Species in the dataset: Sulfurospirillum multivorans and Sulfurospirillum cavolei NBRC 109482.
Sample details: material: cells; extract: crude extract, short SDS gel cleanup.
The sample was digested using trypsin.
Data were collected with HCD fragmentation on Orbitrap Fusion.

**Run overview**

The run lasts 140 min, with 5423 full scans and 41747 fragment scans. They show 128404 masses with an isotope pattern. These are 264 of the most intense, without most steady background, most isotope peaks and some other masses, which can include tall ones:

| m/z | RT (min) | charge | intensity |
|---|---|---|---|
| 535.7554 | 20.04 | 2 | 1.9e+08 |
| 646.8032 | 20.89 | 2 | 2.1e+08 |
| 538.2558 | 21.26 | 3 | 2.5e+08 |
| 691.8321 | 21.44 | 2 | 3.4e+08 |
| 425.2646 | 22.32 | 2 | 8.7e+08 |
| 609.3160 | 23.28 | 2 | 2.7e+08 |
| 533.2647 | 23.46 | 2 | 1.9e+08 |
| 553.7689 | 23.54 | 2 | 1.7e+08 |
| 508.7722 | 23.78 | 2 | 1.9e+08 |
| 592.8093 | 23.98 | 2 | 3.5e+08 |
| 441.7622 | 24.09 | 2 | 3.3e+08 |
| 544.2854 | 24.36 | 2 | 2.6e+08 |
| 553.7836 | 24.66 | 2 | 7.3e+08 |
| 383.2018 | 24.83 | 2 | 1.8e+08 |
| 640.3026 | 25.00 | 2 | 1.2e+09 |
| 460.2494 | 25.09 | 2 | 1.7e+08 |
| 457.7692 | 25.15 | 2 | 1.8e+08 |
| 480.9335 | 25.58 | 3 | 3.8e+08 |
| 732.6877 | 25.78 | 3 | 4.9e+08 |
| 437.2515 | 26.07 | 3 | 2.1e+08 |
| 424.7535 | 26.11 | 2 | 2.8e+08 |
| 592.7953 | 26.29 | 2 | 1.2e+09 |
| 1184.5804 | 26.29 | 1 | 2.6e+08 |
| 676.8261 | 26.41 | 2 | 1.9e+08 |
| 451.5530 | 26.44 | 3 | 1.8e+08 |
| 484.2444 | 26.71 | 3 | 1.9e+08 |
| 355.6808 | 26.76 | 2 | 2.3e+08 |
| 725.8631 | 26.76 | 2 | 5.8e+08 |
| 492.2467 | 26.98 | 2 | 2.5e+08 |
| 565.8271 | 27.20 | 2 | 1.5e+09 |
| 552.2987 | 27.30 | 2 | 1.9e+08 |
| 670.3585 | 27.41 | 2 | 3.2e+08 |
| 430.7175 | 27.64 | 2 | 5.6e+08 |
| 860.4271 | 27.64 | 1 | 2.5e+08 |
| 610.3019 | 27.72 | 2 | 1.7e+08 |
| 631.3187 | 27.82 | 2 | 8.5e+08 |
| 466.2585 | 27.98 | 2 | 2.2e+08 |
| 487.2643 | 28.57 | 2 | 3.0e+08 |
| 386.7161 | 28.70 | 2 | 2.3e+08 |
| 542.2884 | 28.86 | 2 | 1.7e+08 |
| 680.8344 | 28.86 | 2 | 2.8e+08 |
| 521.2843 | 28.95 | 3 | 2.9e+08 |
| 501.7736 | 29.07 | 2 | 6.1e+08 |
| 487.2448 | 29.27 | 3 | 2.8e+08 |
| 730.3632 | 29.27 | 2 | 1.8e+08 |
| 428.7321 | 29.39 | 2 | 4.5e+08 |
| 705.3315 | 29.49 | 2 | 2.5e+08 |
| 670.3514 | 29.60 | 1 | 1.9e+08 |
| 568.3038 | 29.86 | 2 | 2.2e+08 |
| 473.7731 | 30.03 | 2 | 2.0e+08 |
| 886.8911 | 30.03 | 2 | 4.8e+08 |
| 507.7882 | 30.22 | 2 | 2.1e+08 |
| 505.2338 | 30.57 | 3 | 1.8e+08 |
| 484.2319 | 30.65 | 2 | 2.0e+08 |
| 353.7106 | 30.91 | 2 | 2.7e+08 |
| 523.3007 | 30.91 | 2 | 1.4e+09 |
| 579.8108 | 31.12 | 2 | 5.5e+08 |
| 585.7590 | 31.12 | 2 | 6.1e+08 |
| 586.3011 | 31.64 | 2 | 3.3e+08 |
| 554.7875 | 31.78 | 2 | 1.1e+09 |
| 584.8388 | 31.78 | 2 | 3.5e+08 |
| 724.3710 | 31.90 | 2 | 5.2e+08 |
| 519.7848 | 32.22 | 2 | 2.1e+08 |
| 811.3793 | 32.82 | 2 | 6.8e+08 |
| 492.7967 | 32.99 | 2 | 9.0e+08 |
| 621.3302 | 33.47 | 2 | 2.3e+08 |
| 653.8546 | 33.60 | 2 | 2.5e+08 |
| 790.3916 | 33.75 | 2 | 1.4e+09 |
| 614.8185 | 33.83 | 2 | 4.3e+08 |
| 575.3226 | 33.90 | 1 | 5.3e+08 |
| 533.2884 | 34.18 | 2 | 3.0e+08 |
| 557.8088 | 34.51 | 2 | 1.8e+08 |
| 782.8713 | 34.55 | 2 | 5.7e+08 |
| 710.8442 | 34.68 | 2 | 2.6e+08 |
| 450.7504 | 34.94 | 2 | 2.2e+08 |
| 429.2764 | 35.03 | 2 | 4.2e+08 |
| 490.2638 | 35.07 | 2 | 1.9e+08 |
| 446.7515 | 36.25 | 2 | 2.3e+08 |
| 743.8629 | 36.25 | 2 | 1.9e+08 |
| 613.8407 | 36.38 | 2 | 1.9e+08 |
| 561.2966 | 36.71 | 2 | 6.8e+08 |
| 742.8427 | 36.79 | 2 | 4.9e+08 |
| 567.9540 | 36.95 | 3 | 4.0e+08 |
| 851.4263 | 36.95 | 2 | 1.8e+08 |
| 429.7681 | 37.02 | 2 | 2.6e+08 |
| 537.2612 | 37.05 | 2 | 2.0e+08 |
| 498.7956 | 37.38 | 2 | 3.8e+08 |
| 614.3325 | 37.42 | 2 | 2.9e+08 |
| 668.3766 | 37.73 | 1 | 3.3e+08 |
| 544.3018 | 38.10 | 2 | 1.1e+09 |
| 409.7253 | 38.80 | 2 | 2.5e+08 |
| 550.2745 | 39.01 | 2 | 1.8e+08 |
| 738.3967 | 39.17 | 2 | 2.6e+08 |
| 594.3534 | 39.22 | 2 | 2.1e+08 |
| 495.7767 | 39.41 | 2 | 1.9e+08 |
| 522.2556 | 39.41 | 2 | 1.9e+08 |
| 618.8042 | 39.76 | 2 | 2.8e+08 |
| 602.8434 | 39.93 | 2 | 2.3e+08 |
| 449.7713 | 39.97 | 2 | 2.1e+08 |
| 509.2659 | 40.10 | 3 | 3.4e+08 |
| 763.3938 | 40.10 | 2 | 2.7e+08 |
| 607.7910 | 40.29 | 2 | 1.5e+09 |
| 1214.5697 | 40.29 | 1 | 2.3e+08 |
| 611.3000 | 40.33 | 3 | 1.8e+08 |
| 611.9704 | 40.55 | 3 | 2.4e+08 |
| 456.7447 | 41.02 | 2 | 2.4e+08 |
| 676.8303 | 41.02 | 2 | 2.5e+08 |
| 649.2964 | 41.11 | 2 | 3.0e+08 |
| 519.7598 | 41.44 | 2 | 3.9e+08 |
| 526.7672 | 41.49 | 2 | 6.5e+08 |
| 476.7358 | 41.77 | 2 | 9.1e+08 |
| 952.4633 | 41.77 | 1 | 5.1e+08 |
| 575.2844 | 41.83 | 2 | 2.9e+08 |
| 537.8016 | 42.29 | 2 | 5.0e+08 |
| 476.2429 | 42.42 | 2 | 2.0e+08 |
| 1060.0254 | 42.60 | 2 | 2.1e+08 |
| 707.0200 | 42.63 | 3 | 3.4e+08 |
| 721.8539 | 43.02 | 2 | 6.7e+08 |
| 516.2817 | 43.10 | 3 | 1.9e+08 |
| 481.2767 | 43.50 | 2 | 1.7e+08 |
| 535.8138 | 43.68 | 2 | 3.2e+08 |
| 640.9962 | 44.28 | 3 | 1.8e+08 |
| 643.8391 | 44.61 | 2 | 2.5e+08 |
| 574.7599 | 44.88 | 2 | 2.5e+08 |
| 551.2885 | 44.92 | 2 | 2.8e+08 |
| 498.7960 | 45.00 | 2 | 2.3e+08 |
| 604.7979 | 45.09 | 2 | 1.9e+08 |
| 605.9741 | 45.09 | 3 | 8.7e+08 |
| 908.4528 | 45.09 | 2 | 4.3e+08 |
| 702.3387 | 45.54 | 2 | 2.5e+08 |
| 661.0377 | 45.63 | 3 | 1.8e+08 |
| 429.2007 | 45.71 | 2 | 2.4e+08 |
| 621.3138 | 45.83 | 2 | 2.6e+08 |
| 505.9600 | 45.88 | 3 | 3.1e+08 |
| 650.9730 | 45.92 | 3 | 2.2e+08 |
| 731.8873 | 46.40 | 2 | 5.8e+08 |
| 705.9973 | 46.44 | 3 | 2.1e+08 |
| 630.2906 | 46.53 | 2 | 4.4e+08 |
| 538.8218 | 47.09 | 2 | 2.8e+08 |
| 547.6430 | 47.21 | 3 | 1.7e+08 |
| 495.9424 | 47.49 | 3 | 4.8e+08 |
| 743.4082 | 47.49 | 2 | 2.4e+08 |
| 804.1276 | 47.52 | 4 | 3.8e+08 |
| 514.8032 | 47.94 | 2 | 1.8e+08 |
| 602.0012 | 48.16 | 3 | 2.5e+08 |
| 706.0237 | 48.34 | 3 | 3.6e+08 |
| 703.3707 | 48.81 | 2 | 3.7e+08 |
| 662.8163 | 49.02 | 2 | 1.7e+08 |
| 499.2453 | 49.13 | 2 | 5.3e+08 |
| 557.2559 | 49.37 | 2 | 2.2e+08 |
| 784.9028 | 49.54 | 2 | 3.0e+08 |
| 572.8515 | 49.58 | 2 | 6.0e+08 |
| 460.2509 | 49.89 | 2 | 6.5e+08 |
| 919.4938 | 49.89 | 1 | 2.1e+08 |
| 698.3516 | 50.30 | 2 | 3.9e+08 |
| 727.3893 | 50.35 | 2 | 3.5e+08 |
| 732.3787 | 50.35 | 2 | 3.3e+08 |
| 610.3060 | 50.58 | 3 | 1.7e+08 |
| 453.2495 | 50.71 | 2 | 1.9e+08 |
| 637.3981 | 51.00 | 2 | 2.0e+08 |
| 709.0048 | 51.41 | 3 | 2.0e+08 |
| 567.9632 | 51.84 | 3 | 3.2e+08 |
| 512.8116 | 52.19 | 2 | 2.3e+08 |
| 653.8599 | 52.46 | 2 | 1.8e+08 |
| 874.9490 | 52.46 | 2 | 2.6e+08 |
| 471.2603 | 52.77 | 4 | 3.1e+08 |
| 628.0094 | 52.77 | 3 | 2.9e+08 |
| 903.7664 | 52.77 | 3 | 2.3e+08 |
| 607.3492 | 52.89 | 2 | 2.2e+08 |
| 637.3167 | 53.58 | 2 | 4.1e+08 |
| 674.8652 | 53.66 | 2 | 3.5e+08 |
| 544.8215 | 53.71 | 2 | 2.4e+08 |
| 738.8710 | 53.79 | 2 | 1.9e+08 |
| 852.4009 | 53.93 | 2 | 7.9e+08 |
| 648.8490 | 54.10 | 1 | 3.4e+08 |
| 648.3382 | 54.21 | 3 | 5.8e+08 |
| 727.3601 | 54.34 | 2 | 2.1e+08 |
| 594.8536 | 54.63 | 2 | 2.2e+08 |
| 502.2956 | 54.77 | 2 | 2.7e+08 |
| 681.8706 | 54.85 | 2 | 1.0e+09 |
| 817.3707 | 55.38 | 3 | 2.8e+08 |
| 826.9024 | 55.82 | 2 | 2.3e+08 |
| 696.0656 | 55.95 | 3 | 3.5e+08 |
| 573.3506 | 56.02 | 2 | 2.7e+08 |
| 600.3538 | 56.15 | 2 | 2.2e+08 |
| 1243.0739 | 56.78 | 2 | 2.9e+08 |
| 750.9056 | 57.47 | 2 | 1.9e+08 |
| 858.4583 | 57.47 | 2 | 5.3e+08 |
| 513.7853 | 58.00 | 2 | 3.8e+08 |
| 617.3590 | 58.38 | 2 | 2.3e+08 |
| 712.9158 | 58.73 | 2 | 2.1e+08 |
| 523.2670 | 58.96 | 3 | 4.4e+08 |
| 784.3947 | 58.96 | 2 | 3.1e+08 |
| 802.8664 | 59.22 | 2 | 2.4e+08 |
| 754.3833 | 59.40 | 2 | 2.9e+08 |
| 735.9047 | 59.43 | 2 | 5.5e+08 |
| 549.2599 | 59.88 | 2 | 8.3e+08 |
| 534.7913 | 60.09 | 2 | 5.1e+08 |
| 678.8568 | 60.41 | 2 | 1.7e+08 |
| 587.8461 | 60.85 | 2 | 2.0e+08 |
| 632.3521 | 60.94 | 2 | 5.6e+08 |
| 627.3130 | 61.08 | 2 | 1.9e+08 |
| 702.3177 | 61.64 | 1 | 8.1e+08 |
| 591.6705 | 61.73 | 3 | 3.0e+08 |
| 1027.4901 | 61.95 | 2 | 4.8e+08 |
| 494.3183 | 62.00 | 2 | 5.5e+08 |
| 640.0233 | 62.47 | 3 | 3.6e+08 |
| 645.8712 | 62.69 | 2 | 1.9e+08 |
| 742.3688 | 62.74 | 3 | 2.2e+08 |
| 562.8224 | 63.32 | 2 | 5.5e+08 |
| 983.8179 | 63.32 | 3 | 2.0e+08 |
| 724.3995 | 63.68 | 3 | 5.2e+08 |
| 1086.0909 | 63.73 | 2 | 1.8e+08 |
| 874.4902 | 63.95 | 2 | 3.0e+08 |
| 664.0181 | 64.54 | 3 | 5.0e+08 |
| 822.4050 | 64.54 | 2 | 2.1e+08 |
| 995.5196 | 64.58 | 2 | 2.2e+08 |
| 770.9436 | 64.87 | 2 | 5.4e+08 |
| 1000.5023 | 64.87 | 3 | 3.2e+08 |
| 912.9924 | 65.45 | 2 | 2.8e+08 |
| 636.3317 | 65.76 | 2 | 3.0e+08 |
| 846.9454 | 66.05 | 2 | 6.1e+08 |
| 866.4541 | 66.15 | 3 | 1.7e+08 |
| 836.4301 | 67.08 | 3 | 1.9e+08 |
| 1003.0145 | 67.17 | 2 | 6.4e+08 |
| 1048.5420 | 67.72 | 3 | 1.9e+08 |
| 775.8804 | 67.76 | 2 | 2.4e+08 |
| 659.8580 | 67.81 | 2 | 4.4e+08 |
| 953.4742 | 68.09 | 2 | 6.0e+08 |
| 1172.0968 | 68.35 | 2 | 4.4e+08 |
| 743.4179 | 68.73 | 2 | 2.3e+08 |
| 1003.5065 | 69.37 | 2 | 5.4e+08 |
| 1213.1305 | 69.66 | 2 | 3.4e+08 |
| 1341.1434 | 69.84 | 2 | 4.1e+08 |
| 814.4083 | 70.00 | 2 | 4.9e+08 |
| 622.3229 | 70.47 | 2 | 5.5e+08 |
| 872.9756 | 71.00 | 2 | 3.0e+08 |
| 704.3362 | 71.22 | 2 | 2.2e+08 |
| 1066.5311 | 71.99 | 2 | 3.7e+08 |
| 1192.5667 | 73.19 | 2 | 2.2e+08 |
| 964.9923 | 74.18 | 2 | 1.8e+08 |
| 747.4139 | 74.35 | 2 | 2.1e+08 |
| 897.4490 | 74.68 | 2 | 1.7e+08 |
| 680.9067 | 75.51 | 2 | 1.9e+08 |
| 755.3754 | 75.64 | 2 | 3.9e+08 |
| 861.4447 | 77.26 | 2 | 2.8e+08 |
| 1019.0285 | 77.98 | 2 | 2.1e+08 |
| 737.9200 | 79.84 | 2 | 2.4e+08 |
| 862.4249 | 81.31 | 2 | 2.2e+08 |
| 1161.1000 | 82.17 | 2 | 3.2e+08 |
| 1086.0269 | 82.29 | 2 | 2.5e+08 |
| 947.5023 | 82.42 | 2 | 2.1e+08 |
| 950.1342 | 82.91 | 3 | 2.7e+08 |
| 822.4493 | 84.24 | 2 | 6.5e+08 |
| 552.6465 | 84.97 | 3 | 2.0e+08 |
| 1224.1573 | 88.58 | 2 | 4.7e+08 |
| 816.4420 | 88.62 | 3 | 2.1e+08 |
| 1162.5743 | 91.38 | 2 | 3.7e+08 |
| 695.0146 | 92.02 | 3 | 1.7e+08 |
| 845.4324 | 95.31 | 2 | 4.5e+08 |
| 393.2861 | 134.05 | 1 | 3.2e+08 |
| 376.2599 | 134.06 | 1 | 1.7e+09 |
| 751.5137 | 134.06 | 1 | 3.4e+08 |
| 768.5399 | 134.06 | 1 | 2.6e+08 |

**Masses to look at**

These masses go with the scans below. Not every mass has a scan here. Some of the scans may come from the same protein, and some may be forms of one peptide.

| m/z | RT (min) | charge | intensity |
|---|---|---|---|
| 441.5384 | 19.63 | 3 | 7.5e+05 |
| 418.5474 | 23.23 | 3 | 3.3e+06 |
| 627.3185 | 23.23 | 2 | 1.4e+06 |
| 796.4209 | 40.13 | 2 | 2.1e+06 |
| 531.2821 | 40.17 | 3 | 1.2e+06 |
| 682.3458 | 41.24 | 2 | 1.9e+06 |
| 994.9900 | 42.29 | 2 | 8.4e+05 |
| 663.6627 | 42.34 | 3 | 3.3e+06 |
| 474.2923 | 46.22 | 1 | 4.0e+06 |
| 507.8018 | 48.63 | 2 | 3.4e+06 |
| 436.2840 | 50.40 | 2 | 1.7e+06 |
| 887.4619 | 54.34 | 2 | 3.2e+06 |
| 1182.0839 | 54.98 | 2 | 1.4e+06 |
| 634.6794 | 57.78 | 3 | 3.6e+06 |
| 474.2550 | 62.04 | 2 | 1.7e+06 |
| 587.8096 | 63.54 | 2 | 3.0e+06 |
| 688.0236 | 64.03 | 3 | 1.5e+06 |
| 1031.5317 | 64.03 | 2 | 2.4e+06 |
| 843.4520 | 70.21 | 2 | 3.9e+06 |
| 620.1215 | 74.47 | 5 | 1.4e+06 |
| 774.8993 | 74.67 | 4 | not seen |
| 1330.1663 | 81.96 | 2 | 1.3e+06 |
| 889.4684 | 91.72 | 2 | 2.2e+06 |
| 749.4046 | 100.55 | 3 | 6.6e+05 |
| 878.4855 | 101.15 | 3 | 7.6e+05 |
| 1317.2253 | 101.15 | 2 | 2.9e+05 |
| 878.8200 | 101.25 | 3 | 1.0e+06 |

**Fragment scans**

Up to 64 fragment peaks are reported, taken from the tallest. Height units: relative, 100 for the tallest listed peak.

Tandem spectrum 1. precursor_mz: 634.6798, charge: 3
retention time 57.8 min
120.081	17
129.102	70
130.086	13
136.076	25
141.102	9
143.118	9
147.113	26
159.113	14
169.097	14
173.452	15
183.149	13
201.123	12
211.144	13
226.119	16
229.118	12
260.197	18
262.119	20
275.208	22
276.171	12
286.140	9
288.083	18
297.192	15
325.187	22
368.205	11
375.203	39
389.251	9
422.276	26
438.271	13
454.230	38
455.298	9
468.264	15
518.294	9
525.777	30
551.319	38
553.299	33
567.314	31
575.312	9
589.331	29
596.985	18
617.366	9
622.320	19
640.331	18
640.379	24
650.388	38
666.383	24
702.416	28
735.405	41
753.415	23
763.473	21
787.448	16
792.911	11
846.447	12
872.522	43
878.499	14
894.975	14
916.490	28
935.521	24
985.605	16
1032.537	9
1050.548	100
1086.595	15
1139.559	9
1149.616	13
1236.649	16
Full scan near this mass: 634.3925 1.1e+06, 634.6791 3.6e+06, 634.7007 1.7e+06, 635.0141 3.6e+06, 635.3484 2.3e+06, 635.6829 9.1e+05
Peak assignments: none made
Peptide: not identified

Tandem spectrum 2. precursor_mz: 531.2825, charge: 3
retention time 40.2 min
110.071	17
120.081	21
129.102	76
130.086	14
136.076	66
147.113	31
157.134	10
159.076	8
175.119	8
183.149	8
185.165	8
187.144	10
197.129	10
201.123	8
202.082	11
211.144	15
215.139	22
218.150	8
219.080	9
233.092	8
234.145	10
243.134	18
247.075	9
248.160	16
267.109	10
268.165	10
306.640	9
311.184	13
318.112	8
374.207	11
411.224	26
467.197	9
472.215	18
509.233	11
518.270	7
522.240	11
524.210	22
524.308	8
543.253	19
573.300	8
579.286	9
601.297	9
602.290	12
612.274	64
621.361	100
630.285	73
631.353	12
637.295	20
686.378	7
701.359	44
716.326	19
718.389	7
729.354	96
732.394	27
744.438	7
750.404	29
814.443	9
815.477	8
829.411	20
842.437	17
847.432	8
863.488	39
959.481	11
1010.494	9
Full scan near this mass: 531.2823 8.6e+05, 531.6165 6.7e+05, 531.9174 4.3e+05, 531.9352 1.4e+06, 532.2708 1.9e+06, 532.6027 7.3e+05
Peak assignments: y1 +K 147.113 | y2 +T 248.160 | y3 +Y 411.224 | y4 +L 524.308 | y5 +P 621.361 | y5++ 311.184 | y6 +E 750.404 | y7 +I 863.488 | b4 472.215 | b5 +A 543.253 | b6 +S 630.285 | b7 +V 729.354 | b8 +I 842.437 | y1-H2O 129.102 | y1-NH3 130.086 | y6-H2O 732.394 | b6-H2O 612.274 | b6-H2O++ 306.640 | a6 602.290 | a7 701.359 | a8 814.443 | int AS 159.076 | int PL-CO 183.149 | int PL 211.144 | int IE-CO 215.139 | int IE 243.134 | int PLY 374.207 | Imm-Y 136.076
Peptide: RGEEASVIEPLYTK [very strong]

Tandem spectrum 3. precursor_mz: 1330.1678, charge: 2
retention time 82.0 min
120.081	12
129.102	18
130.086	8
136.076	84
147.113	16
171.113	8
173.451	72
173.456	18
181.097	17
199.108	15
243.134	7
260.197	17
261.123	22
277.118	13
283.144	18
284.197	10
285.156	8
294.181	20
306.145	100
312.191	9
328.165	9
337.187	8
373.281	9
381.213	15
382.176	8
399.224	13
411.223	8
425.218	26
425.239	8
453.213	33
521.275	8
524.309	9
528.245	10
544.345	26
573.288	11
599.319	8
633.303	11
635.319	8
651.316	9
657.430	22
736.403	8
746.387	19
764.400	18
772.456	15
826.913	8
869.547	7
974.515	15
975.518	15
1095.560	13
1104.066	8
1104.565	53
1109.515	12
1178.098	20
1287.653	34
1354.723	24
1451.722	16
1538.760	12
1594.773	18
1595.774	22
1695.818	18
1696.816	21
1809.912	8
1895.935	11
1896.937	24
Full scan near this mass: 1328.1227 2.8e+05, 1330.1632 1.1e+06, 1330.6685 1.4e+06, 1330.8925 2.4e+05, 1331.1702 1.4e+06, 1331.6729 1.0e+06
Peak assignments: y1 +K 147.113 | y2 +L 260.197 | y3 +I 373.281 | y5 +GN 544.345 | y6 +L 657.430 | y7 +D 772.456 | y9 +SD 974.515 | y12 +GQQ 1287.653 | y15 +GSY 1594.773 | y16 +T 1695.818 | y18 +SL 1895.935 | y21++ +PTI 1104.066 | b3 +AAY 306.145 | b4 +F 453.213 | b6 +PT 651.316 | b7 +I 764.400 | y1-H2O 129.102 | y1-NH3 130.086 | b6-H2O 633.303 | b7-H2O 746.387 | b11-H2O 1104.565 | a4 425.218 | a7 736.403 | int LG 171.113 | int PT-H2O 181.097 | int PT 199.108 | int LGN 285.156 | int PTI-H2O 294.181 | int PTI 312.191 | int AYF 382.176 | int PTIS 399.224 | Imm-F 120.081 | Imm-Y 136.076 | y9 iso1 975.518 | y15 iso1 1595.774 | y16 iso1 1696.816 | y18 iso1 1896.937
Peptide: AAYFPTISLTGSYGQQSDDLGNILK [very strong]

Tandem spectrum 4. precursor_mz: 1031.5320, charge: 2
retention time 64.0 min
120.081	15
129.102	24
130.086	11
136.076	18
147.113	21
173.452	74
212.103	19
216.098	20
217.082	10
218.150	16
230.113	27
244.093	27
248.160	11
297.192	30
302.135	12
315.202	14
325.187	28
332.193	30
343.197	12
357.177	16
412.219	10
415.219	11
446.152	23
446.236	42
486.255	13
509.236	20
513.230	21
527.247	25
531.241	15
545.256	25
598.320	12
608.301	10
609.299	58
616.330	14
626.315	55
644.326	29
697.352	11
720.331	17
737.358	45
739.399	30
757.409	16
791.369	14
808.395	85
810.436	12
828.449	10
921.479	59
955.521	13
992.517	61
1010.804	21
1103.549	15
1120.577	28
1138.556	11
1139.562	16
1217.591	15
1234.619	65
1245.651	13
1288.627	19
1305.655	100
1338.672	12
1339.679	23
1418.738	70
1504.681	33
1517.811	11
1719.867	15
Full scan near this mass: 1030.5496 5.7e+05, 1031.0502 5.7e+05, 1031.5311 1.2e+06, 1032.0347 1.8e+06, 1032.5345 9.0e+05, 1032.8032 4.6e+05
Peak assignments: y1 +K 147.113 | y2 +A 218.150 | y3 +N 332.193 | y4 +N 446.236 | y5 +Y 609.299 | y6 +Q 737.358 | y7 +A 808.395 | y8 +L 921.479 | y9 +A 992.517 | y10 +Q 1120.577 | y11 +N 1234.619 | y12 +A 1305.655 | y13 +L 1418.738 | y14 +V 1517.811 | y16 +SD 1719.867 | b3 +AGT 230.113 | b4 +I 343.197 | b6 +SD 545.256 | b7 +V 644.326 | b8 +L 757.409 | b9 +A 828.449 | y1-H2O 129.102 | y1-NH3 130.086 | y6-NH3 720.331 | y7-NH3 791.369 | y10-NH3 1103.549 | y11-NH3 1217.591 | y12-NH3 1288.627 | b3-H2O 212.103 | b4-H2O 325.187 | b5-H2O 412.219 | b6-H2O 527.247 | b7-H2O 626.315 | b8-H2O 739.399 | b9-H2O 810.436 | a4 315.202 | a7 616.330 | int SDV 302.135 | int ISDV 415.219 | Imm-Y 136.076
Peptide: AGTISDVLANQALAQYNNAK [very strong]

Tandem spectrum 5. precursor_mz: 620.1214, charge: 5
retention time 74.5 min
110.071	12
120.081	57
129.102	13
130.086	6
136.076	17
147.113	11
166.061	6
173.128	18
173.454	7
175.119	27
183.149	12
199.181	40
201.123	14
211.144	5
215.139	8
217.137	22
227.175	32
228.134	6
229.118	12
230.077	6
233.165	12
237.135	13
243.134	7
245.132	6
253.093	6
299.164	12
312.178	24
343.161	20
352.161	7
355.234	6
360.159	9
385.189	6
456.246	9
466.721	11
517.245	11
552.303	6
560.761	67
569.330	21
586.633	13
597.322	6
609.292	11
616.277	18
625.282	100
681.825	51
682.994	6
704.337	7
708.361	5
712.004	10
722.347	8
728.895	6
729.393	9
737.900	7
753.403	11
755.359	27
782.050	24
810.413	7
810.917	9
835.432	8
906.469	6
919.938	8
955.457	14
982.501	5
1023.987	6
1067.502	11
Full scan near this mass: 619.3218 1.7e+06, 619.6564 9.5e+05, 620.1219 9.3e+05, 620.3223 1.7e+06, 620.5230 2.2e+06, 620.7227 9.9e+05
Peak assignments: y1 +R 175.119 | y2 +H 312.178 | y4 +RE 597.322 | y4++ 299.164 | y6++ +GD 385.189 | y7++ +Y 466.721 | y8++ +T 517.245 | y9++ +S 560.761 | y10++ +E 625.282 | y11++ +I 681.825 | y12++ +F 755.359 | y15++ +DTL 919.938 | y16++ +A 955.457 | y17++ +H 1023.987 | y17+++ 682.994 | y18++ +S 1067.502 | y18+++ 712.004 | y20+++ +PI 782.050 | b2 +LL 227.175 | b5 +LND 569.330 | b14++ 737.900 | y10-H2O++ 616.277 | b5-NH3 552.303 | b14-H2O++ 728.895 | b14-NH3++ 729.393 | a2 199.181 | int IS-CO 173.128 | int PI-CO 183.149 | int IS 201.123 | int PI 211.144 | int TL 215.139 | int LN 228.134 | int DL 229.118 | int ND 230.077 | int IE 243.134 | int LND 343.161 | int LLND 456.246 | Imm-H 110.071 | Imm-F 120.081 | Imm-Y 136.076
Peptide: LLLNDLAPISHADTLFIESTYGDREHR [very strong]

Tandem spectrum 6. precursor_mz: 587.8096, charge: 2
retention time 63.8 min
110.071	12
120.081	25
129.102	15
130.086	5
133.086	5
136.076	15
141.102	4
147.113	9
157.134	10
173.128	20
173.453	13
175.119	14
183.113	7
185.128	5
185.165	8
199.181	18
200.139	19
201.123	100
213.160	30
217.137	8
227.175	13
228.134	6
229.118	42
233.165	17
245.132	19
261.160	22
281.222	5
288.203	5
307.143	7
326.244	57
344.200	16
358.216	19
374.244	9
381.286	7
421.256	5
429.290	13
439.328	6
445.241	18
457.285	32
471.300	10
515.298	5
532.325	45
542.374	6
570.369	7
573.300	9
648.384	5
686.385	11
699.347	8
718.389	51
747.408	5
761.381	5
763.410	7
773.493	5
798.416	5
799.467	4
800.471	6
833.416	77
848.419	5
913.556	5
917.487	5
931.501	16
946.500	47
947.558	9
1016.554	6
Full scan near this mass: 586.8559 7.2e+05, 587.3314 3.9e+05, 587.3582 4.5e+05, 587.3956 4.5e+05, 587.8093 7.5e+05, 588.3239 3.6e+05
Peak assignments: y1 +R 175.119 | y2 +I 288.203 | y4 +PF 532.325 | y6 +GE 718.389 | y7 +D 833.416 | y8 +I 946.500 | b2 +DI 229.118 | y4-NH3 515.298 | a2 201.123 | int FI-CO 233.165 | int FI 261.160 | int PFI 358.216 | Imm-F 120.081
Peptide: DIIDGEPFIR [very strong]
Probably co-isolated: LILGM[Oxidation]ASQPADNLVFR, 3+, precursor 587.65. Ions: b2 227.175 | y3 421.256 | y5 648.384 | y6 763.410 | y8 931.501

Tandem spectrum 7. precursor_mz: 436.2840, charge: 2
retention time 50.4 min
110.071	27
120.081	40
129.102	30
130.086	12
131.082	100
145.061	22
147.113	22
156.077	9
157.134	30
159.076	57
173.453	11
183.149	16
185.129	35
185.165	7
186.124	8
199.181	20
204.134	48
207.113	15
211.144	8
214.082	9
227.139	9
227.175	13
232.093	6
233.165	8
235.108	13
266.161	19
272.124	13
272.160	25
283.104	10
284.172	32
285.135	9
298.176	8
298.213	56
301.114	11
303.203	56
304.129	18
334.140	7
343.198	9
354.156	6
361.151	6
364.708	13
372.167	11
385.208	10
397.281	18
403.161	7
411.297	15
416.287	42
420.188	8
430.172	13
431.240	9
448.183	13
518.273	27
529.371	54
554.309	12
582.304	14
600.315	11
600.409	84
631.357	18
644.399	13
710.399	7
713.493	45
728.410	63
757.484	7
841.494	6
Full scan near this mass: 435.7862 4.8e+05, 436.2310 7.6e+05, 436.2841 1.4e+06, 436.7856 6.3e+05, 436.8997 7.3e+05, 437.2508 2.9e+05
Peak assignments: y1 +K 147.113 | y2 +G 204.134 | y3 +V 303.203 | y4 +L 416.287 | y5 +I 529.371 | y6 +A 600.409 | y7 +L 713.493 | b2 +SA 159.076 | b3 +L 272.160 | b4 +A 343.198 | y1-H2O 129.102 | y1-NH3 130.086 | y2-H2O 186.124 | a2 131.082 | int AL-CO 157.134 | int AL 185.129 | int IL-CO 199.181 | int IL 227.175 | int LAI 298.213 | int AILV 397.281 | int LAIL 411.297
Peptide: SALAILVGK [very strong]
Probably co-isolated: SGSSFLPLSFHK, 3+, precursor 436.23. Ions: b2 145.061 | b3 232.093 | y2 284.172 | y3 431.240 | y4 518.273 | y5 631.357 | y6 728.410 | y7 841.494

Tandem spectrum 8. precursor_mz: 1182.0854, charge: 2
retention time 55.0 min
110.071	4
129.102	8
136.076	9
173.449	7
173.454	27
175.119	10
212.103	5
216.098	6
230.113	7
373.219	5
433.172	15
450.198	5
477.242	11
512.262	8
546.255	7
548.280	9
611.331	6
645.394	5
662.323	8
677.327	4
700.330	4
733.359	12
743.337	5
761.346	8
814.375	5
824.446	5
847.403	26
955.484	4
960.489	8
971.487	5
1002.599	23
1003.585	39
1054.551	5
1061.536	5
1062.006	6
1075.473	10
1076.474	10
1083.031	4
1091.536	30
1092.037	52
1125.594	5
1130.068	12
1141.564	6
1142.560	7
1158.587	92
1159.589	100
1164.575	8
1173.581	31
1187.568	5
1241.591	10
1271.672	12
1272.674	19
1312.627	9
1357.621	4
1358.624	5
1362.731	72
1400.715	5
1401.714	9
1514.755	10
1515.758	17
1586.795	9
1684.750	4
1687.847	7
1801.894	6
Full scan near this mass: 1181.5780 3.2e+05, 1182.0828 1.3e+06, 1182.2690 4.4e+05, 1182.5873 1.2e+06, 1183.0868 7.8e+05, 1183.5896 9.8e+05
Peak assignments: y1 +R 175.119 | y4 +SNT 477.242 | y5 +A 548.280 | y6 +N 662.323 | y7 +A 733.359 | y8 +N 847.403 | y9 +L 960.489 | y10 +T 1061.536 | y11 +P 1158.587 | y12 +L 1271.672 | y13 +E 1400.715 | y14 +N 1514.755 | b2 +QT 230.113 | b4 +YG 450.198 | b6 +LN 677.327 | y11-NH3 1141.564 | b2-H2O 212.103 | b4-NH3 433.172 | b5-NH3 546.255 | b7-NH3 761.346 | b10-NH3 1075.473 | b11-H2O 1187.568 | precursor-NH3++ 1173.581 | Imm-Y 136.076 | b10-NH3 iso1 1076.474 | y11-NH3 iso1 1142.560 | y11 iso1 1159.589 | y14 iso1 1515.758
Peptide: QTYGLNTANELPTLNANASNTR [very strong]

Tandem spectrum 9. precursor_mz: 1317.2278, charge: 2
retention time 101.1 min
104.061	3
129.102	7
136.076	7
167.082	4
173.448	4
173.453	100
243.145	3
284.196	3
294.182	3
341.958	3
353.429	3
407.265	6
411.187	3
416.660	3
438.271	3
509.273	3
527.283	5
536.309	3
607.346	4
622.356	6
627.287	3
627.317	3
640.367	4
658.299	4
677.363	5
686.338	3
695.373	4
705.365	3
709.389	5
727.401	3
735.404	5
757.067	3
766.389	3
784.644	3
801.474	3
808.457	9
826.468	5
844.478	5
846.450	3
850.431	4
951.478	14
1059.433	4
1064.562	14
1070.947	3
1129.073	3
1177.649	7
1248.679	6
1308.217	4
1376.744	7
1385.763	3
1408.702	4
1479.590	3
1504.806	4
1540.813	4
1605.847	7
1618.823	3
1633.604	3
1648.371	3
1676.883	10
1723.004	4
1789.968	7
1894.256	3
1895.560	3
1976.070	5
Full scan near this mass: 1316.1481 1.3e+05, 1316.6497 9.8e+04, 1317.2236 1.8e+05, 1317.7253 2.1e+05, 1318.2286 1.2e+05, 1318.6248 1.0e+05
Peak assignments: y2 +FK 294.182 | y3 +L 407.265 | y4 +E 536.309 | y5 +A 607.346 | y6 +Q 735.404 | y7 +D 850.431 | y8 +T 951.478 | y9 +L 1064.562 | y10 +L 1177.649 | y11 +A 1248.679 | y12 +Q 1376.744 | y13 +Q 1504.806 | y14 +T 1605.847 | y15 +A 1676.883 | y16 +I 1789.968 | y18 +SV 1976.070 | b9 844.478 | b14 1385.763 | b6-H2O 527.283 | b7-H2O 640.367 | b8-H2O 727.401 | b9-H2O 826.468 | a2 129.102 | precursor-H2O++ 1308.217 | int VIA 284.196
Peptide: GVLSSTLSVIATQQALLTDQAELFK [very strong]

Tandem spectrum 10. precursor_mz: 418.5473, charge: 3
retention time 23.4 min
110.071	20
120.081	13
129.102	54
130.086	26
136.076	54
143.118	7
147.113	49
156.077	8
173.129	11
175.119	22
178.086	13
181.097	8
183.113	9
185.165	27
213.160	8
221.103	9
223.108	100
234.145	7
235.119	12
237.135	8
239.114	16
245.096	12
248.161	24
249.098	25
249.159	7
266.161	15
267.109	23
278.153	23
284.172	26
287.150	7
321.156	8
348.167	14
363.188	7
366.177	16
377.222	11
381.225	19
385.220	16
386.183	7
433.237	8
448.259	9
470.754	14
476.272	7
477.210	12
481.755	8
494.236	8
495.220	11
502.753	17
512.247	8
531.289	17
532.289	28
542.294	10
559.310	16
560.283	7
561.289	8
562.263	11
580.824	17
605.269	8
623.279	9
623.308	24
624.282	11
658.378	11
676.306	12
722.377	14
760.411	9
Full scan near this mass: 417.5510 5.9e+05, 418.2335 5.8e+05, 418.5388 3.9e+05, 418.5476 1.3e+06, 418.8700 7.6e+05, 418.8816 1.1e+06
Peak assignments: y1 +K 147.113 | y2 +H 284.172 | y3 +T 385.220 | y4 +F 532.289 | b2 +EH 267.109 | b3 +V 366.177 | b4 +E 495.220 | b5 +Q 623.279 | y1-H2O 129.102 | y1-NH3 130.086 | y2-H2O 266.161 | b2-H2O 249.098 | b3-H2O 348.167 | b4-H2O 477.210 | b5-H2O 605.269 | a2 239.114 | int FTH 386.183 | int HVEQ 494.236 | Imm-H 110.071 | Imm-F 120.081
Peptide: EHVEQVFTHK [very strong]
Probably co-isolated: FREENEAVMK, 3+, precursor 418.20. Ions: y2 278.153 | y3 377.222 | y4 448.259 | b4 562.263 | b5 676.306

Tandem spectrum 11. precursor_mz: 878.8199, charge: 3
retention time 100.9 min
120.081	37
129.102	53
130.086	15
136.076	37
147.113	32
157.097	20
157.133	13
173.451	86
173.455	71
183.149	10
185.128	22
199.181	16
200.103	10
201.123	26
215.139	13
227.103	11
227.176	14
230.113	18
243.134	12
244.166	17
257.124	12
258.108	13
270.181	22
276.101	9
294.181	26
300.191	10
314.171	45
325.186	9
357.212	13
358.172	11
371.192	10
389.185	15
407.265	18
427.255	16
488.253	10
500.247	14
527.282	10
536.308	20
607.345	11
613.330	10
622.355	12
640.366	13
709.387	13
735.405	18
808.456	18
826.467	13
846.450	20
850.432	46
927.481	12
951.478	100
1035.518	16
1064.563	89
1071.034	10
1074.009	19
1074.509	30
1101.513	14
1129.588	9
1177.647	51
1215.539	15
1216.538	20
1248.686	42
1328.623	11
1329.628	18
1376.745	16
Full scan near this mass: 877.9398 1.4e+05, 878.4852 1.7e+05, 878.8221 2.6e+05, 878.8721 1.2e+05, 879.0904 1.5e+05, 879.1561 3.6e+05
Peak assignments: y1 +K 147.113 | y2 +F 294.181 | y3 +L 407.265 | y4 +E 536.308 | y5 +A 607.345 | y6 +Q 735.405 | y7 +D 850.432 | y8 +T 951.478 | y9 +L 1064.563 | y10 +L 1177.647 | y11 +A 1248.686 | y12 +Q 1376.745 | b2 +GV 157.097 | b3 +L 270.181 | b4 +S 357.212 | y1-NH3 130.086 | b6-H2O 527.282 | b7-H2O 640.366 | b9-H2O 826.467 | a2 129.102 | int IA-CO 157.133 | int IA 185.128 | int LL-CO 199.181 | int QA 200.103 | int LS 201.123 | int TL 215.139 | int LL 227.176 | int TQ 230.113 | int EL 243.134 | int QQ 257.124 | int VLS 300.191 | int AEL 314.171 | int TQQ 358.172 | Imm-F 120.081
Peptide: GVLSSTLSVIATQQALLTDQAELFK via the M+1 peak [very strong]

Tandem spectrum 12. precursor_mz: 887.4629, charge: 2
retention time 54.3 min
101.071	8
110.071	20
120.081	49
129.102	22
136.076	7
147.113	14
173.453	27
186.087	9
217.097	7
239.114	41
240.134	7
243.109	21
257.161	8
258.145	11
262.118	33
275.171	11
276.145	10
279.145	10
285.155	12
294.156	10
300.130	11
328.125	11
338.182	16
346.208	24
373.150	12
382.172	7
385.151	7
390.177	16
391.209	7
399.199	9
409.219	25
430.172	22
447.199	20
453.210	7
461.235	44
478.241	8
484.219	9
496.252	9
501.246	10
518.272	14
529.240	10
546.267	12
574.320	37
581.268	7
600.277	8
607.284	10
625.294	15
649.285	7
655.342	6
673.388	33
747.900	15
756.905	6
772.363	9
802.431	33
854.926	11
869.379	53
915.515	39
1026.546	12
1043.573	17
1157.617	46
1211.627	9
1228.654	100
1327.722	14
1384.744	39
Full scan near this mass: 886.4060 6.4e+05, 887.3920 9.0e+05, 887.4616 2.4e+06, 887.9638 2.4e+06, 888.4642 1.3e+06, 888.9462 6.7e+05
Peak assignments: y1 +K 147.113 | y2 +Q 275.171 | y3 +A 346.208 | y4 +D 461.235 | y5 +L 574.320 | y6 +V 673.388 | y7 +E 802.431 | y8 +L 915.515 | y9 +Q 1043.573 | y10 +N 1157.617 | y11 +A 1228.654 | y12 +V 1327.722 | y13 +G 1384.744 | y14++ +Q 756.905 | b2 +FN 262.118 | b3 +Q 390.177 | b4 +G 447.199 | b5 +V 546.267 | y1-H2O 129.102 | y2-H2O 257.161 | y2-NH3 258.145 | y9-NH3 1026.546 | y11-NH3 1211.627 | y14-H2O++ 747.900 | b3-NH3 373.150 | b4-NH3 430.172 | b5-NH3 529.240 | b6-NH3 600.277 | a5 518.272 | int QG 186.087 | int NQ 243.109 | int QGV 285.155 | int NQG 300.130 | int NQGV 399.199 | Imm-Q 101.071 | Imm-F 120.081
Peptide: FNQGVANQLEVLDAQK [very strong]

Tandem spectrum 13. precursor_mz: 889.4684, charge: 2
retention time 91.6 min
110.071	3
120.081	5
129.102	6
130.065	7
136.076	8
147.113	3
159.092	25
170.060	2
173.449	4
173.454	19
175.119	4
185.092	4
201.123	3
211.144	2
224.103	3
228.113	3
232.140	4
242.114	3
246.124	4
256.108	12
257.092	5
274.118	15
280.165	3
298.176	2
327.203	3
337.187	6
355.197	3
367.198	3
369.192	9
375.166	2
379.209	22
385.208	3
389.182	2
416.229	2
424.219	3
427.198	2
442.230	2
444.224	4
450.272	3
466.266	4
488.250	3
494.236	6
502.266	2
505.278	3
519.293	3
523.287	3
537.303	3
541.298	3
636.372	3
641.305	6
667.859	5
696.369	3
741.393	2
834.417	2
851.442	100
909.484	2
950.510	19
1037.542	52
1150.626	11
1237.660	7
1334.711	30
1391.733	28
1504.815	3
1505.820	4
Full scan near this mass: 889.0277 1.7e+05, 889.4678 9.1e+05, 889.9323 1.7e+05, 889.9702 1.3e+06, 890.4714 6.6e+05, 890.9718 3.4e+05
Peak assignments: y1 +R 175.119 | y2 +G 232.140 | y3 +F 379.209 | y4 +D 494.236 | y5 +F 641.305 | y7 +PI 851.442 | y8 +V 950.510 | y9 +S 1037.542 | y10 +L 1150.626 | y11 +S 1237.660 | y12 +P 1334.711 | y12++ 667.859 | y13 +G 1391.733 | y13++ 696.369 | y14 +L 1504.815 | b2 +WS 274.118 | b4 +LG 444.224 | b7 +PSL 741.393 | y7-NH3 834.417 | b2-H2O 256.108 | b3-H2O 369.192 | b9-H2O 909.484 | a2 246.124 | a4 416.229 | int PS 185.092 | int SL 201.123 | int PI 211.144 | int GPS-H2O 224.103 | int GPS 242.114 | int PSL-H2O 280.165 | int PSL 298.176 | int SLGP 355.197 | int PSLS 385.208 | Imm-F 120.081 | Imm-W 159.092 | y14 iso1 1505.820
Peptide: WSLGPSLSVPIFDFGR [very strong]

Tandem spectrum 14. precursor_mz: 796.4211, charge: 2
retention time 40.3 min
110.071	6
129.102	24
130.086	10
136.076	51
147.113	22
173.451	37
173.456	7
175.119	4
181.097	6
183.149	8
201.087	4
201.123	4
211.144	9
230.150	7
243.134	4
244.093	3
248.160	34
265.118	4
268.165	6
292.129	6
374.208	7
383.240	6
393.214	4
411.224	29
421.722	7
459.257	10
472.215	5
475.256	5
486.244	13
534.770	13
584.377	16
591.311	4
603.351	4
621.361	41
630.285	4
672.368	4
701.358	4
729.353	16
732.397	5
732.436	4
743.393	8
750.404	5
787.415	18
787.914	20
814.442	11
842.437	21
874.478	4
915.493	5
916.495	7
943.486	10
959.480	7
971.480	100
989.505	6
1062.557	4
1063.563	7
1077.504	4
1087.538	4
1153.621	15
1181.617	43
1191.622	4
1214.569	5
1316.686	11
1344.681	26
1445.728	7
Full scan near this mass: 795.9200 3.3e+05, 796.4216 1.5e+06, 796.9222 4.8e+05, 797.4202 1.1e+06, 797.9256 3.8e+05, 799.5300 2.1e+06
Same neutral mass as scan 2, at another charge and at about the same time. Shared peaks include scan 2's b6, b7, b8, y1, y2, y3, y5 and y6.
Peak assignments: y1 +K 147.113 | y2 +T 248.160 | y3 +Y 411.224 | y5 +PL 621.361 | y6 +E 750.404 | b4 472.215 | b6 +AS 630.285 | b7 +V 729.353 | b8 +I 842.437 | b8++ 421.722 | b9 +E 971.480 | b9++ 486.244 | b10++ +P 534.770 | b11 +L 1181.617 | b11++ 591.311 | b12 +Y 1344.681 | b13 +T 1445.728 | y1-H2O 129.102 | y1-NH3 130.086 | y2-H2O 230.150 | y3-H2O 393.214 | y5-H2O 603.351 | y6-H2O 732.397 | a7 701.358 | a8 814.442 | a9 943.486 | a11 1153.621 | a12 1316.686 | precursor-H2O++ 787.415 | precursor-NH3++ 787.914 | int PL-CO 183.149 | int EA 201.087 | int PL 211.144 | int IE 243.134 | int YT 265.118 | int PLY 374.208 | int PLYT 475.256 | Imm-Y 136.076
Peptide: RGEEASVIEPLYTK [very strong]

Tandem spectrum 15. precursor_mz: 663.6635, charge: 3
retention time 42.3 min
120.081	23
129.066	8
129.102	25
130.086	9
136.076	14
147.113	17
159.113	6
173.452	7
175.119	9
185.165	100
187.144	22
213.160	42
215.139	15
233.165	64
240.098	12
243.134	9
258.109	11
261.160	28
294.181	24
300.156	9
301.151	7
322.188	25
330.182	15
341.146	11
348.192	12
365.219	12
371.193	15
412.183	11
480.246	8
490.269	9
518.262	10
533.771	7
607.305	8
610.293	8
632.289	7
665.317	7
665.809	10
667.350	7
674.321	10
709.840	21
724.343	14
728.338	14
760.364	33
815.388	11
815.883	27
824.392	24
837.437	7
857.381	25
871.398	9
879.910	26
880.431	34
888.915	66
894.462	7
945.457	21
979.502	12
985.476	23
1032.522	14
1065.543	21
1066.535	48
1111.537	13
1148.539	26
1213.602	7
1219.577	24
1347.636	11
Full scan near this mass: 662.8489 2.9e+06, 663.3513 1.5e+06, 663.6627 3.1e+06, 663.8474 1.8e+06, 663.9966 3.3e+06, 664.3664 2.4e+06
Peak assignments: y1 +R 175.119 | y2 +F 322.188 | y5 +NYE 728.338 | y6 +E 857.381 | y7 +K 985.476 | y8 +Y 1148.539 | y9 +A 1219.577 | y9++ 610.293 | y10 +Q 1347.636 | y10++ 674.321 | y11++ +A 709.840 | y12++ +T 760.364 | y13++ +Q 824.392 | y14++ +E 888.915 | y15++ +L 945.457 | b2 +VL 213.160 | y10-H2O++ 665.317 | y10-NH3++ 665.809 | y13-H2O++ 815.388 | y13-NH3++ 815.883 | y14-H2O++ 879.910 | a2 185.165 | int LE-CO 215.139 | int EQ-H2O 240.098 | int LE 243.134 | int EQ 258.109 | int QTA 301.151 | int LEQ 371.193 | Imm-F 120.081 | Imm-Y 136.076
Peptide: VLEQTAQAYKENYEFR [very strong]

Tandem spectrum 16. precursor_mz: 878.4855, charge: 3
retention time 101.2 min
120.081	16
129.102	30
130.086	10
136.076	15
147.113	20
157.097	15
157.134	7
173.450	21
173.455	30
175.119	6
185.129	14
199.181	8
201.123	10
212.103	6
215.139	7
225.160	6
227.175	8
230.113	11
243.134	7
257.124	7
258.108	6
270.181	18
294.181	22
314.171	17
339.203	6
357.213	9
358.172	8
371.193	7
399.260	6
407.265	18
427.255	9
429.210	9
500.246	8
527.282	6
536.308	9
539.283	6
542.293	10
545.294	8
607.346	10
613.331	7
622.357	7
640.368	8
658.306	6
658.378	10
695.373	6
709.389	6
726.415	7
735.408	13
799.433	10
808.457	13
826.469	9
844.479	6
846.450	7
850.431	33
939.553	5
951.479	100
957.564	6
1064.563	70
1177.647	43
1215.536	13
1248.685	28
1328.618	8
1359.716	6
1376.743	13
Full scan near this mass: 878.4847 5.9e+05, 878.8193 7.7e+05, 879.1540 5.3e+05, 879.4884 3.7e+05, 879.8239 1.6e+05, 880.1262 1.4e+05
Same neutral mass as scan 9, in a different charge state and at about the same time. The peaks in common include that scan's y5, y6, y7, y8, y9, y10, y11 and y12.
Peak assignments: y1 +K 147.113 | y2 +F 294.181 | y3 +L 407.265 | y4 +E 536.308 | y5 +A 607.346 | y6 +Q 735.408 | y7 +D 850.431 | y8 +T 951.479 | y9 +L 1064.563 | y10 +L 1177.647 | y11 +A 1248.685 | y12 +Q 1376.743 | b2 +GV 157.097 | b3 +L 270.181 | b4 +S 357.213 | b6 +ST 545.294 | b7 +L 658.378 | b9 +SV 844.479 | b10 +I 957.564 | y1-NH3 130.086 | y12-NH3 1359.716 | b4-H2O 339.203 | b6-H2O 527.282 | b7-H2O 640.368 | b9-H2O 826.469 | b10-H2O 939.553 | a2 129.102 | int IA-CO 157.134 | int IA 185.129 | int LL-CO 199.181 | int LS 201.123 | int TQ-H2O 212.103 | int TL 215.139 | int LL 227.175 | int TQ 230.113 | int EL 243.134 | int QQ 257.124 | int AEL 314.171 | int TQQ 358.172 | int ALLT 399.260 | int ATQQ 429.210 | Imm-F 120.081
Peptide: GVLSSTLSVIATQQALLTDQAELFK [very strong]

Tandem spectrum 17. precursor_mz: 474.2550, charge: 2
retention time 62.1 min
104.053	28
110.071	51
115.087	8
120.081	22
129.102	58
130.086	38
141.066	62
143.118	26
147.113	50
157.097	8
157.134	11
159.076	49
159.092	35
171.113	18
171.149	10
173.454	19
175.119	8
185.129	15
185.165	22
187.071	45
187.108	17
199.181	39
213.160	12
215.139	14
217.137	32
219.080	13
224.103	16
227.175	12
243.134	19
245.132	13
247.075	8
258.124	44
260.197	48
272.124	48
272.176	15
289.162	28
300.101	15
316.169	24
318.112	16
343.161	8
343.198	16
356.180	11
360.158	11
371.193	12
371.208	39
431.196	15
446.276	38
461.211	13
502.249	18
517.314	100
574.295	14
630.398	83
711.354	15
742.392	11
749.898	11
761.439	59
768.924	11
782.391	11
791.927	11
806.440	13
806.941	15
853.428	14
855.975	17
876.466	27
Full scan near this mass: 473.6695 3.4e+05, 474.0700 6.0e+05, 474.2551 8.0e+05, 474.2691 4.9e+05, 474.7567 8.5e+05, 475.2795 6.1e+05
Peak assignments: y1 +K 147.113 | y2 +I 260.197 | y3 +W 446.276 | y4 +A 517.314 | y5 +L 630.398 | y6 +M 761.439 | y7 +D 876.466 | b2 +AD 187.071 | b3 +M 318.112 | b4 +L 431.196 | y1-H2O 129.102 | y1-NH3 130.086 | b3-H2O 300.101 | a2 159.076 | int LA-CO 157.134 | int LA 185.129 | int ML-CO 217.137 | int DM-CO 219.080 | int ML 245.132 | int DM 247.075 | int AW 258.124 | int MLA 316.169 | int DML 360.158 | int LAW 371.208 | int MLAW 502.249 | Imm-M 104.053 | Imm-W 159.092
Peptide: ADMLAWIK [very strong]

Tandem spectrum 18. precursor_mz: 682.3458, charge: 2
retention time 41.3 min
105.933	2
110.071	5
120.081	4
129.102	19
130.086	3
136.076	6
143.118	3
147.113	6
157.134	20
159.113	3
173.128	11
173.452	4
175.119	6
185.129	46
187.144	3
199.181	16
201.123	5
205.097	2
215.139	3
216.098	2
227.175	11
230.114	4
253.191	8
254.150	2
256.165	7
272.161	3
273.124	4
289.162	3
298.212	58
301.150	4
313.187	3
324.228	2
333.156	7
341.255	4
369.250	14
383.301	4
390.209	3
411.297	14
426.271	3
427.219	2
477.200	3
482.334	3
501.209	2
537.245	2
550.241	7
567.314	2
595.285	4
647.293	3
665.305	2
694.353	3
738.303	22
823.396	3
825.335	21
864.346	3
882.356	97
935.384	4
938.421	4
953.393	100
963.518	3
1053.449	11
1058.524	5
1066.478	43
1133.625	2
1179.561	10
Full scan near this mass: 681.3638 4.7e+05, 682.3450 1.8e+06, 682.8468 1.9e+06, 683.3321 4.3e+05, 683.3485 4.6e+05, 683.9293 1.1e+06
Peak assignments: y1 +R 175.119 | y3 +GG 289.162 | y4 +T 390.209 | y5 +C[Carbamidomethyl] 550.241 | y7 +GM 738.303 | y8 +S 825.335 | y9 +G 882.356 | y10 +A 953.393 | y10++ 477.200 | y11 +I 1066.478 | y12 +I 1179.561 | b2 +AI 185.129 | b3 +I 298.212 | b4 +I 411.297 | b5 +A 482.334 | y9-H2O 864.346 | y10-H2O 935.384 | a2 157.134 | a4 383.301 | int II-CO 199.181 | int AGS 216.098 | int II 227.175
Peptide: AIIIAGSGMC[Carbamidomethyl]TGGR [very strong]

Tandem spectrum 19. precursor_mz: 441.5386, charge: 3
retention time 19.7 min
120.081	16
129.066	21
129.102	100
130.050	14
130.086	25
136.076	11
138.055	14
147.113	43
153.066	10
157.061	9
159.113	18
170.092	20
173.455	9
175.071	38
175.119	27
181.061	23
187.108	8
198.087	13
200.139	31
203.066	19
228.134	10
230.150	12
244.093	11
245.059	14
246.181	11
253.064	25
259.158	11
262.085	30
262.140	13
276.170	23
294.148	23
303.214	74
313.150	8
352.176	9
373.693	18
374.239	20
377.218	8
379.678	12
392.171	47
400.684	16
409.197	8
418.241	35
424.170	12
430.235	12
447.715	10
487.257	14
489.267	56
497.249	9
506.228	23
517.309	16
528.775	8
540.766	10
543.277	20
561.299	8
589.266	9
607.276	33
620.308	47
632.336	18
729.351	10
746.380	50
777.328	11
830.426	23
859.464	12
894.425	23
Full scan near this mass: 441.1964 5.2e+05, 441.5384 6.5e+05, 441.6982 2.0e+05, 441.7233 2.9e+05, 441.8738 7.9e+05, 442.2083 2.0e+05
Peak assignments: y1 +R 175.119 | y2 +K 303.214 | y3 +D 418.241 | y4 +V 517.309 | y4++ 259.158 | y5 +D 632.336 | y6 +N 746.380 | y6++ 373.693 | y7 +I 859.464 | y7++ 430.235 | y8++ +N 487.257 | b2 +DS 203.066 | y6-NH3 729.351 | a2 175.071
Peptide: DSM[Oxidation]NINDVDKR [very strong]

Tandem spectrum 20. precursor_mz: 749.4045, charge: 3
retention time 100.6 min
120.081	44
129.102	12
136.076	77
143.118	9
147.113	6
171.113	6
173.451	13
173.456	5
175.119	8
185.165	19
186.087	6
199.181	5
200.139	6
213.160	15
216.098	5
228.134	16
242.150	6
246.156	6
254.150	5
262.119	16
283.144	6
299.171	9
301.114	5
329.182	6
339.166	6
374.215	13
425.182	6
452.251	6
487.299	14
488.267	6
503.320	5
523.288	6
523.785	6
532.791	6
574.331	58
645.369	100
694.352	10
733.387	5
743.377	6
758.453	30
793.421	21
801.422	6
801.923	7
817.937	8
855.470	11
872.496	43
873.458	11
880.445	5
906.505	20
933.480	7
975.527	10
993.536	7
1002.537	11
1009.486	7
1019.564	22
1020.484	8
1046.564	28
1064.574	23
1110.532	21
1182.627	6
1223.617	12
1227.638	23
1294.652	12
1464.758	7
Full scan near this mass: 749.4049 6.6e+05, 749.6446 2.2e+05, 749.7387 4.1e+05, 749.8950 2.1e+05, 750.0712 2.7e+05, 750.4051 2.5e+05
Peak assignments: y1 +R 175.119 | y2 +A 246.156 | y3 +Q 374.215 | y4 +L 487.299 | y5 +S 574.331 | y6 +A 645.369 | y7 +L 758.453 | y8 +N 872.496 | y9 +F 1019.564 | y10 +Y 1182.627 | b2 +NT 216.098 | b3 +L 329.182 | b6 +IHD 694.352 | b7 +V 793.421 | b8 +I 906.505 | b9 +S 993.536 | b10 +A 1064.574 | b10++ 532.791 | b11 +Y 1227.638 | b14++ +FNL 801.422 | y8-NH3 855.470 | y9-NH3 1002.537 | b6-NH3++ 339.166 | b9-H2O 975.527 | b9-H2O++ 488.267 | b10-H2O 1046.564 | b10-H2O++ 523.785 | int VI-CO 185.165 | int NL-CO 200.139 | int VI 213.160 | int NL 228.134 | int LQ 242.150 | int FN 262.119 | int NLA 299.171 | int YFN 425.182 | Imm-F 120.081 | Imm-Y 136.076 | b14++ iso1 801.923
Peptide: NTLIHDVISAYFNLASLQAR [very strong]

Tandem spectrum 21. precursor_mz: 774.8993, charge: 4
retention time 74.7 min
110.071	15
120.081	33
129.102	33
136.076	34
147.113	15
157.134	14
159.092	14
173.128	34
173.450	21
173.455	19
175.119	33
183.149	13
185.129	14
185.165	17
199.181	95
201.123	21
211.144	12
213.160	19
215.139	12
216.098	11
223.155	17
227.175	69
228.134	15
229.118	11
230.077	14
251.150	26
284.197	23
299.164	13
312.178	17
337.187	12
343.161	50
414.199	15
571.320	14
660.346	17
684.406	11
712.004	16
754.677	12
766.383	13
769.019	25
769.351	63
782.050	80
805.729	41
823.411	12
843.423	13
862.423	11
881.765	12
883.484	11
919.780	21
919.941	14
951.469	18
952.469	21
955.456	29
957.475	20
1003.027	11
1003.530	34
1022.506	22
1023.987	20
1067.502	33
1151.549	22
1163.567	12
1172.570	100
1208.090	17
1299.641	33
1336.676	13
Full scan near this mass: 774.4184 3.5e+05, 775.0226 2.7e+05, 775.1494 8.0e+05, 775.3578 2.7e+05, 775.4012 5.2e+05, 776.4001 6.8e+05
The same neutral mass as scan 5, in a different charge state and at about the same time. Shared peaks include scan 5's y2, y4++, y15++, y16++, y17++, y18++, y18+++ and y20+++.
Peak assignments: y1 +R 175.119 | y2 +H 312.178 | y4++ +RE 299.164 | y14++ 862.423 | y15++ +D 919.941 | y16++ +A 955.456 | y17++ +H 1023.987 | y18++ +S 1067.502 | y18+++ 712.004 | y20++ +PI 1172.570 | y20+++ 782.050 | y21++ +A 1208.090 | y21+++ 805.729 | y22+++ +L 843.423 | y23+++ +D 881.765 | y24+++ +N 919.780 | y25+++ +L 957.475 | b2 +LL 227.175 | y20-H2O++ 1163.567 | a2 199.181 | int LA-CO 157.134 | int IS-CO 173.128 | int PI-CO 183.149 | int LA 185.129 | int IS 201.123 | int PI 211.144 | int TL 215.139 | int LN 228.134 | int DL 229.118 | int ND 230.077 | int LND 343.161 | int NDLA 414.199 | Imm-H 110.071 | Imm-F 120.081 | Imm-Y 136.076
Peptide: LLLNDLAPISHADTLFIESTYGDREHR [very strong]

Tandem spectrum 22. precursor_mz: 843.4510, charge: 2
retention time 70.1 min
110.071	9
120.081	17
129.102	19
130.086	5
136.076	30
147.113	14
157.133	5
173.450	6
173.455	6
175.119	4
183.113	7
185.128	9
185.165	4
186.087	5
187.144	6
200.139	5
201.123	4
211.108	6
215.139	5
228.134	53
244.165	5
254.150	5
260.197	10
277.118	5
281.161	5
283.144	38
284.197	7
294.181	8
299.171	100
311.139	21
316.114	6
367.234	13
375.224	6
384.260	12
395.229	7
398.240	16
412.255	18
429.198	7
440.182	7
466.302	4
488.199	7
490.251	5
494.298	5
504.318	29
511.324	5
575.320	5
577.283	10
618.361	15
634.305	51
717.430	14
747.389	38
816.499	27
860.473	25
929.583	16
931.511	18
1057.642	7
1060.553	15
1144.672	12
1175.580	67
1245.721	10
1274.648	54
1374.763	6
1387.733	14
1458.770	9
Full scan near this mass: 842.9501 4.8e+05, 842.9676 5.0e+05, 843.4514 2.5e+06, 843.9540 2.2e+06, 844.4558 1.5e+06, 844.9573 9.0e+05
Peak assignments: y1 +K 147.113 | y2 +L 260.197 | y3 +D 375.224 | y4 +D 490.251 | y5 +S 577.283 | y6 +G 634.305 | y7 +L 747.389 | y8 +L 860.473 | y9 +A 931.511 | y10 +E 1060.553 | y11 +D 1175.580 | y12 +V 1274.648 | y13 +L 1387.733 | y14 +A 1458.770 | b2 +LN 228.134 | b3 +A 299.171 | b4 +L 412.255 | b5 +V 511.324 | y1-H2O 129.102 | y1-NH3 130.086 | b2-NH3 211.108 | b3-H2O 281.161 | b4-NH3 395.229 | b5-NH3 494.298 | a2 200.139 | a4 384.260 | int AL-CO 157.133 | int AL 185.128 | int NA 186.087 | int ALV 284.197 | int DEA 316.114 | int NALV 398.240 | int DEAL 429.198
Peptide: LNALVDEALLGSDDLK [very strong]

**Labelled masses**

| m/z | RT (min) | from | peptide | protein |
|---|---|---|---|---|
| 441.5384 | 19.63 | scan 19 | DSM[Oxidation]NINDVDKR | rRNA ribonuclease (A0AA86AP70) |
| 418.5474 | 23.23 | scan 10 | EHVEQVFTHK | rRNA ribonuclease (A0AA86AP70) |
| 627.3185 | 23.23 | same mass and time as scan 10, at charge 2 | EHVEQVFTHK | rRNA ribonuclease (A0AA86AP70) |
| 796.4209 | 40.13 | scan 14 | RGEEASVIEPLYTK | rRNA ribonuclease (A0AA86AP70) |
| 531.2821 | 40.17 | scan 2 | RGEEASVIEPLYTK | rRNA ribonuclease (A0AA86AP70) |
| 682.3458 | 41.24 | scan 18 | AIIIAGSGMC[Carbamidomethyl]TGGR | rRNA ribonuclease (A0AA86AP70) |
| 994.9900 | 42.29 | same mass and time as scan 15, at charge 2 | VLEQTAQAYKENYEFR | RND efflux system, outer membrane lipoprotein CmeC (A0AA86AKV1) |
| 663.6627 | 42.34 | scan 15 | VLEQTAQAYKENYEFR | RND efflux system, outer membrane lipoprotein CmeC (A0AA86AKV1) |
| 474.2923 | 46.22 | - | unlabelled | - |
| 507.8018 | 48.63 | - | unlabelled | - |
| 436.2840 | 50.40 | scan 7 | SALAILVGK | RND efflux system, outer membrane lipoprotein CmeC (A0AA86AKV1) |
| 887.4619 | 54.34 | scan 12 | FNQGVANQLEVLDAQK | RND efflux system, outer membrane lipoprotein CmeC (A0AA86AKV1) |
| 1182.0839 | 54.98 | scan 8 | QTYGLNTANELPTLNANASNTR | RND efflux system, outer membrane lipoprotein CmeC (A0AA86AKV1) |
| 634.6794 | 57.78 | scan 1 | unlabelled | - |
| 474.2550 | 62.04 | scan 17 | ADMLAWIK | rRNA ribonuclease (A0AA86AP70) |
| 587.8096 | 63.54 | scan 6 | DIIDGEPFIR | rRNA ribonuclease (A0AA86AP70) |
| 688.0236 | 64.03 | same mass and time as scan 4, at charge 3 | AGTISDVLANQALAQYNNAK | RND efflux system, outer membrane lipoprotein CmeC (A0AA86AKV1) |
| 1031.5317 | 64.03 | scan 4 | AGTISDVLANQALAQYNNAK | RND efflux system, outer membrane lipoprotein CmeC (A0AA86AKV1) |
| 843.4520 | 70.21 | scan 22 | LNALVDEALLGSDDLK | RND efflux system, outer membrane lipoprotein CmeC (A0AA86AKV1) |
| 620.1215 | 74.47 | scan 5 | LLLNDLAPISHADTLFIESTYGDREHR | rRNA ribonuclease (A0AA86AP70) |
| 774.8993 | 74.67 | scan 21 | LLLNDLAPISHADTLFIESTYGDREHR | rRNA ribonuclease (A0AA86AP70) |
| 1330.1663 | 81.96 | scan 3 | AAYFPTISLTGSYGQQSDDLGNILK | RND efflux system, outer membrane lipoprotein CmeC (A0AA86AKV1) |
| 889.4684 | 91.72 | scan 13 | WSLGPSLSVPIFDFGR | RND efflux system, outer membrane lipoprotein CmeC (A0AA86AKV1) |
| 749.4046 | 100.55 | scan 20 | NTLIHDVISAYFNLASLQAR | RND efflux system, outer membrane lipoprotein CmeC (A0AA86AKV1) |
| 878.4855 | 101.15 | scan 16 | GVLSSTLSVIATQQALLTDQAELFK | RND efflux system, outer membrane lipoprotein CmeC (A0AA86AKV1) |
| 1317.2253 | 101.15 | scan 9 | GVLSSTLSVIATQQALLTDQAELFK | RND efflux system, outer membrane lipoprotein CmeC (A0AA86AKV1) |
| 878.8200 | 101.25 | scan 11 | GVLSSTLSVIATQQALLTDQAELFK via the M+1 peak | RND efflux system, outer membrane lipoprotein CmeC (A0AA86AKV1) |

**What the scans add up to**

- Scans 2, 5, 6, 10, 14, 17, 18, 19 and 21: 7 peptides of rRNA ribonuclease (SMUL_2082, A0AA86AP70). These scans cover residues 116-139, 196-222, 325-349, 379-388 and 413-420 of its 464 residues.
- Scans 3, 4, 7, 8, 9, 11, 12, 13, 15, 16, 20 and 22: 10 peptides of RND efflux system, outer membrane lipoprotein CmeC (SMUL_0826, A0AA86AKV1). These scans cover residues 55-70, 81-102, 161-180, 183-198, 204-223, 238-246, 301-325, 331-346 and 411-451 of its 466 residues.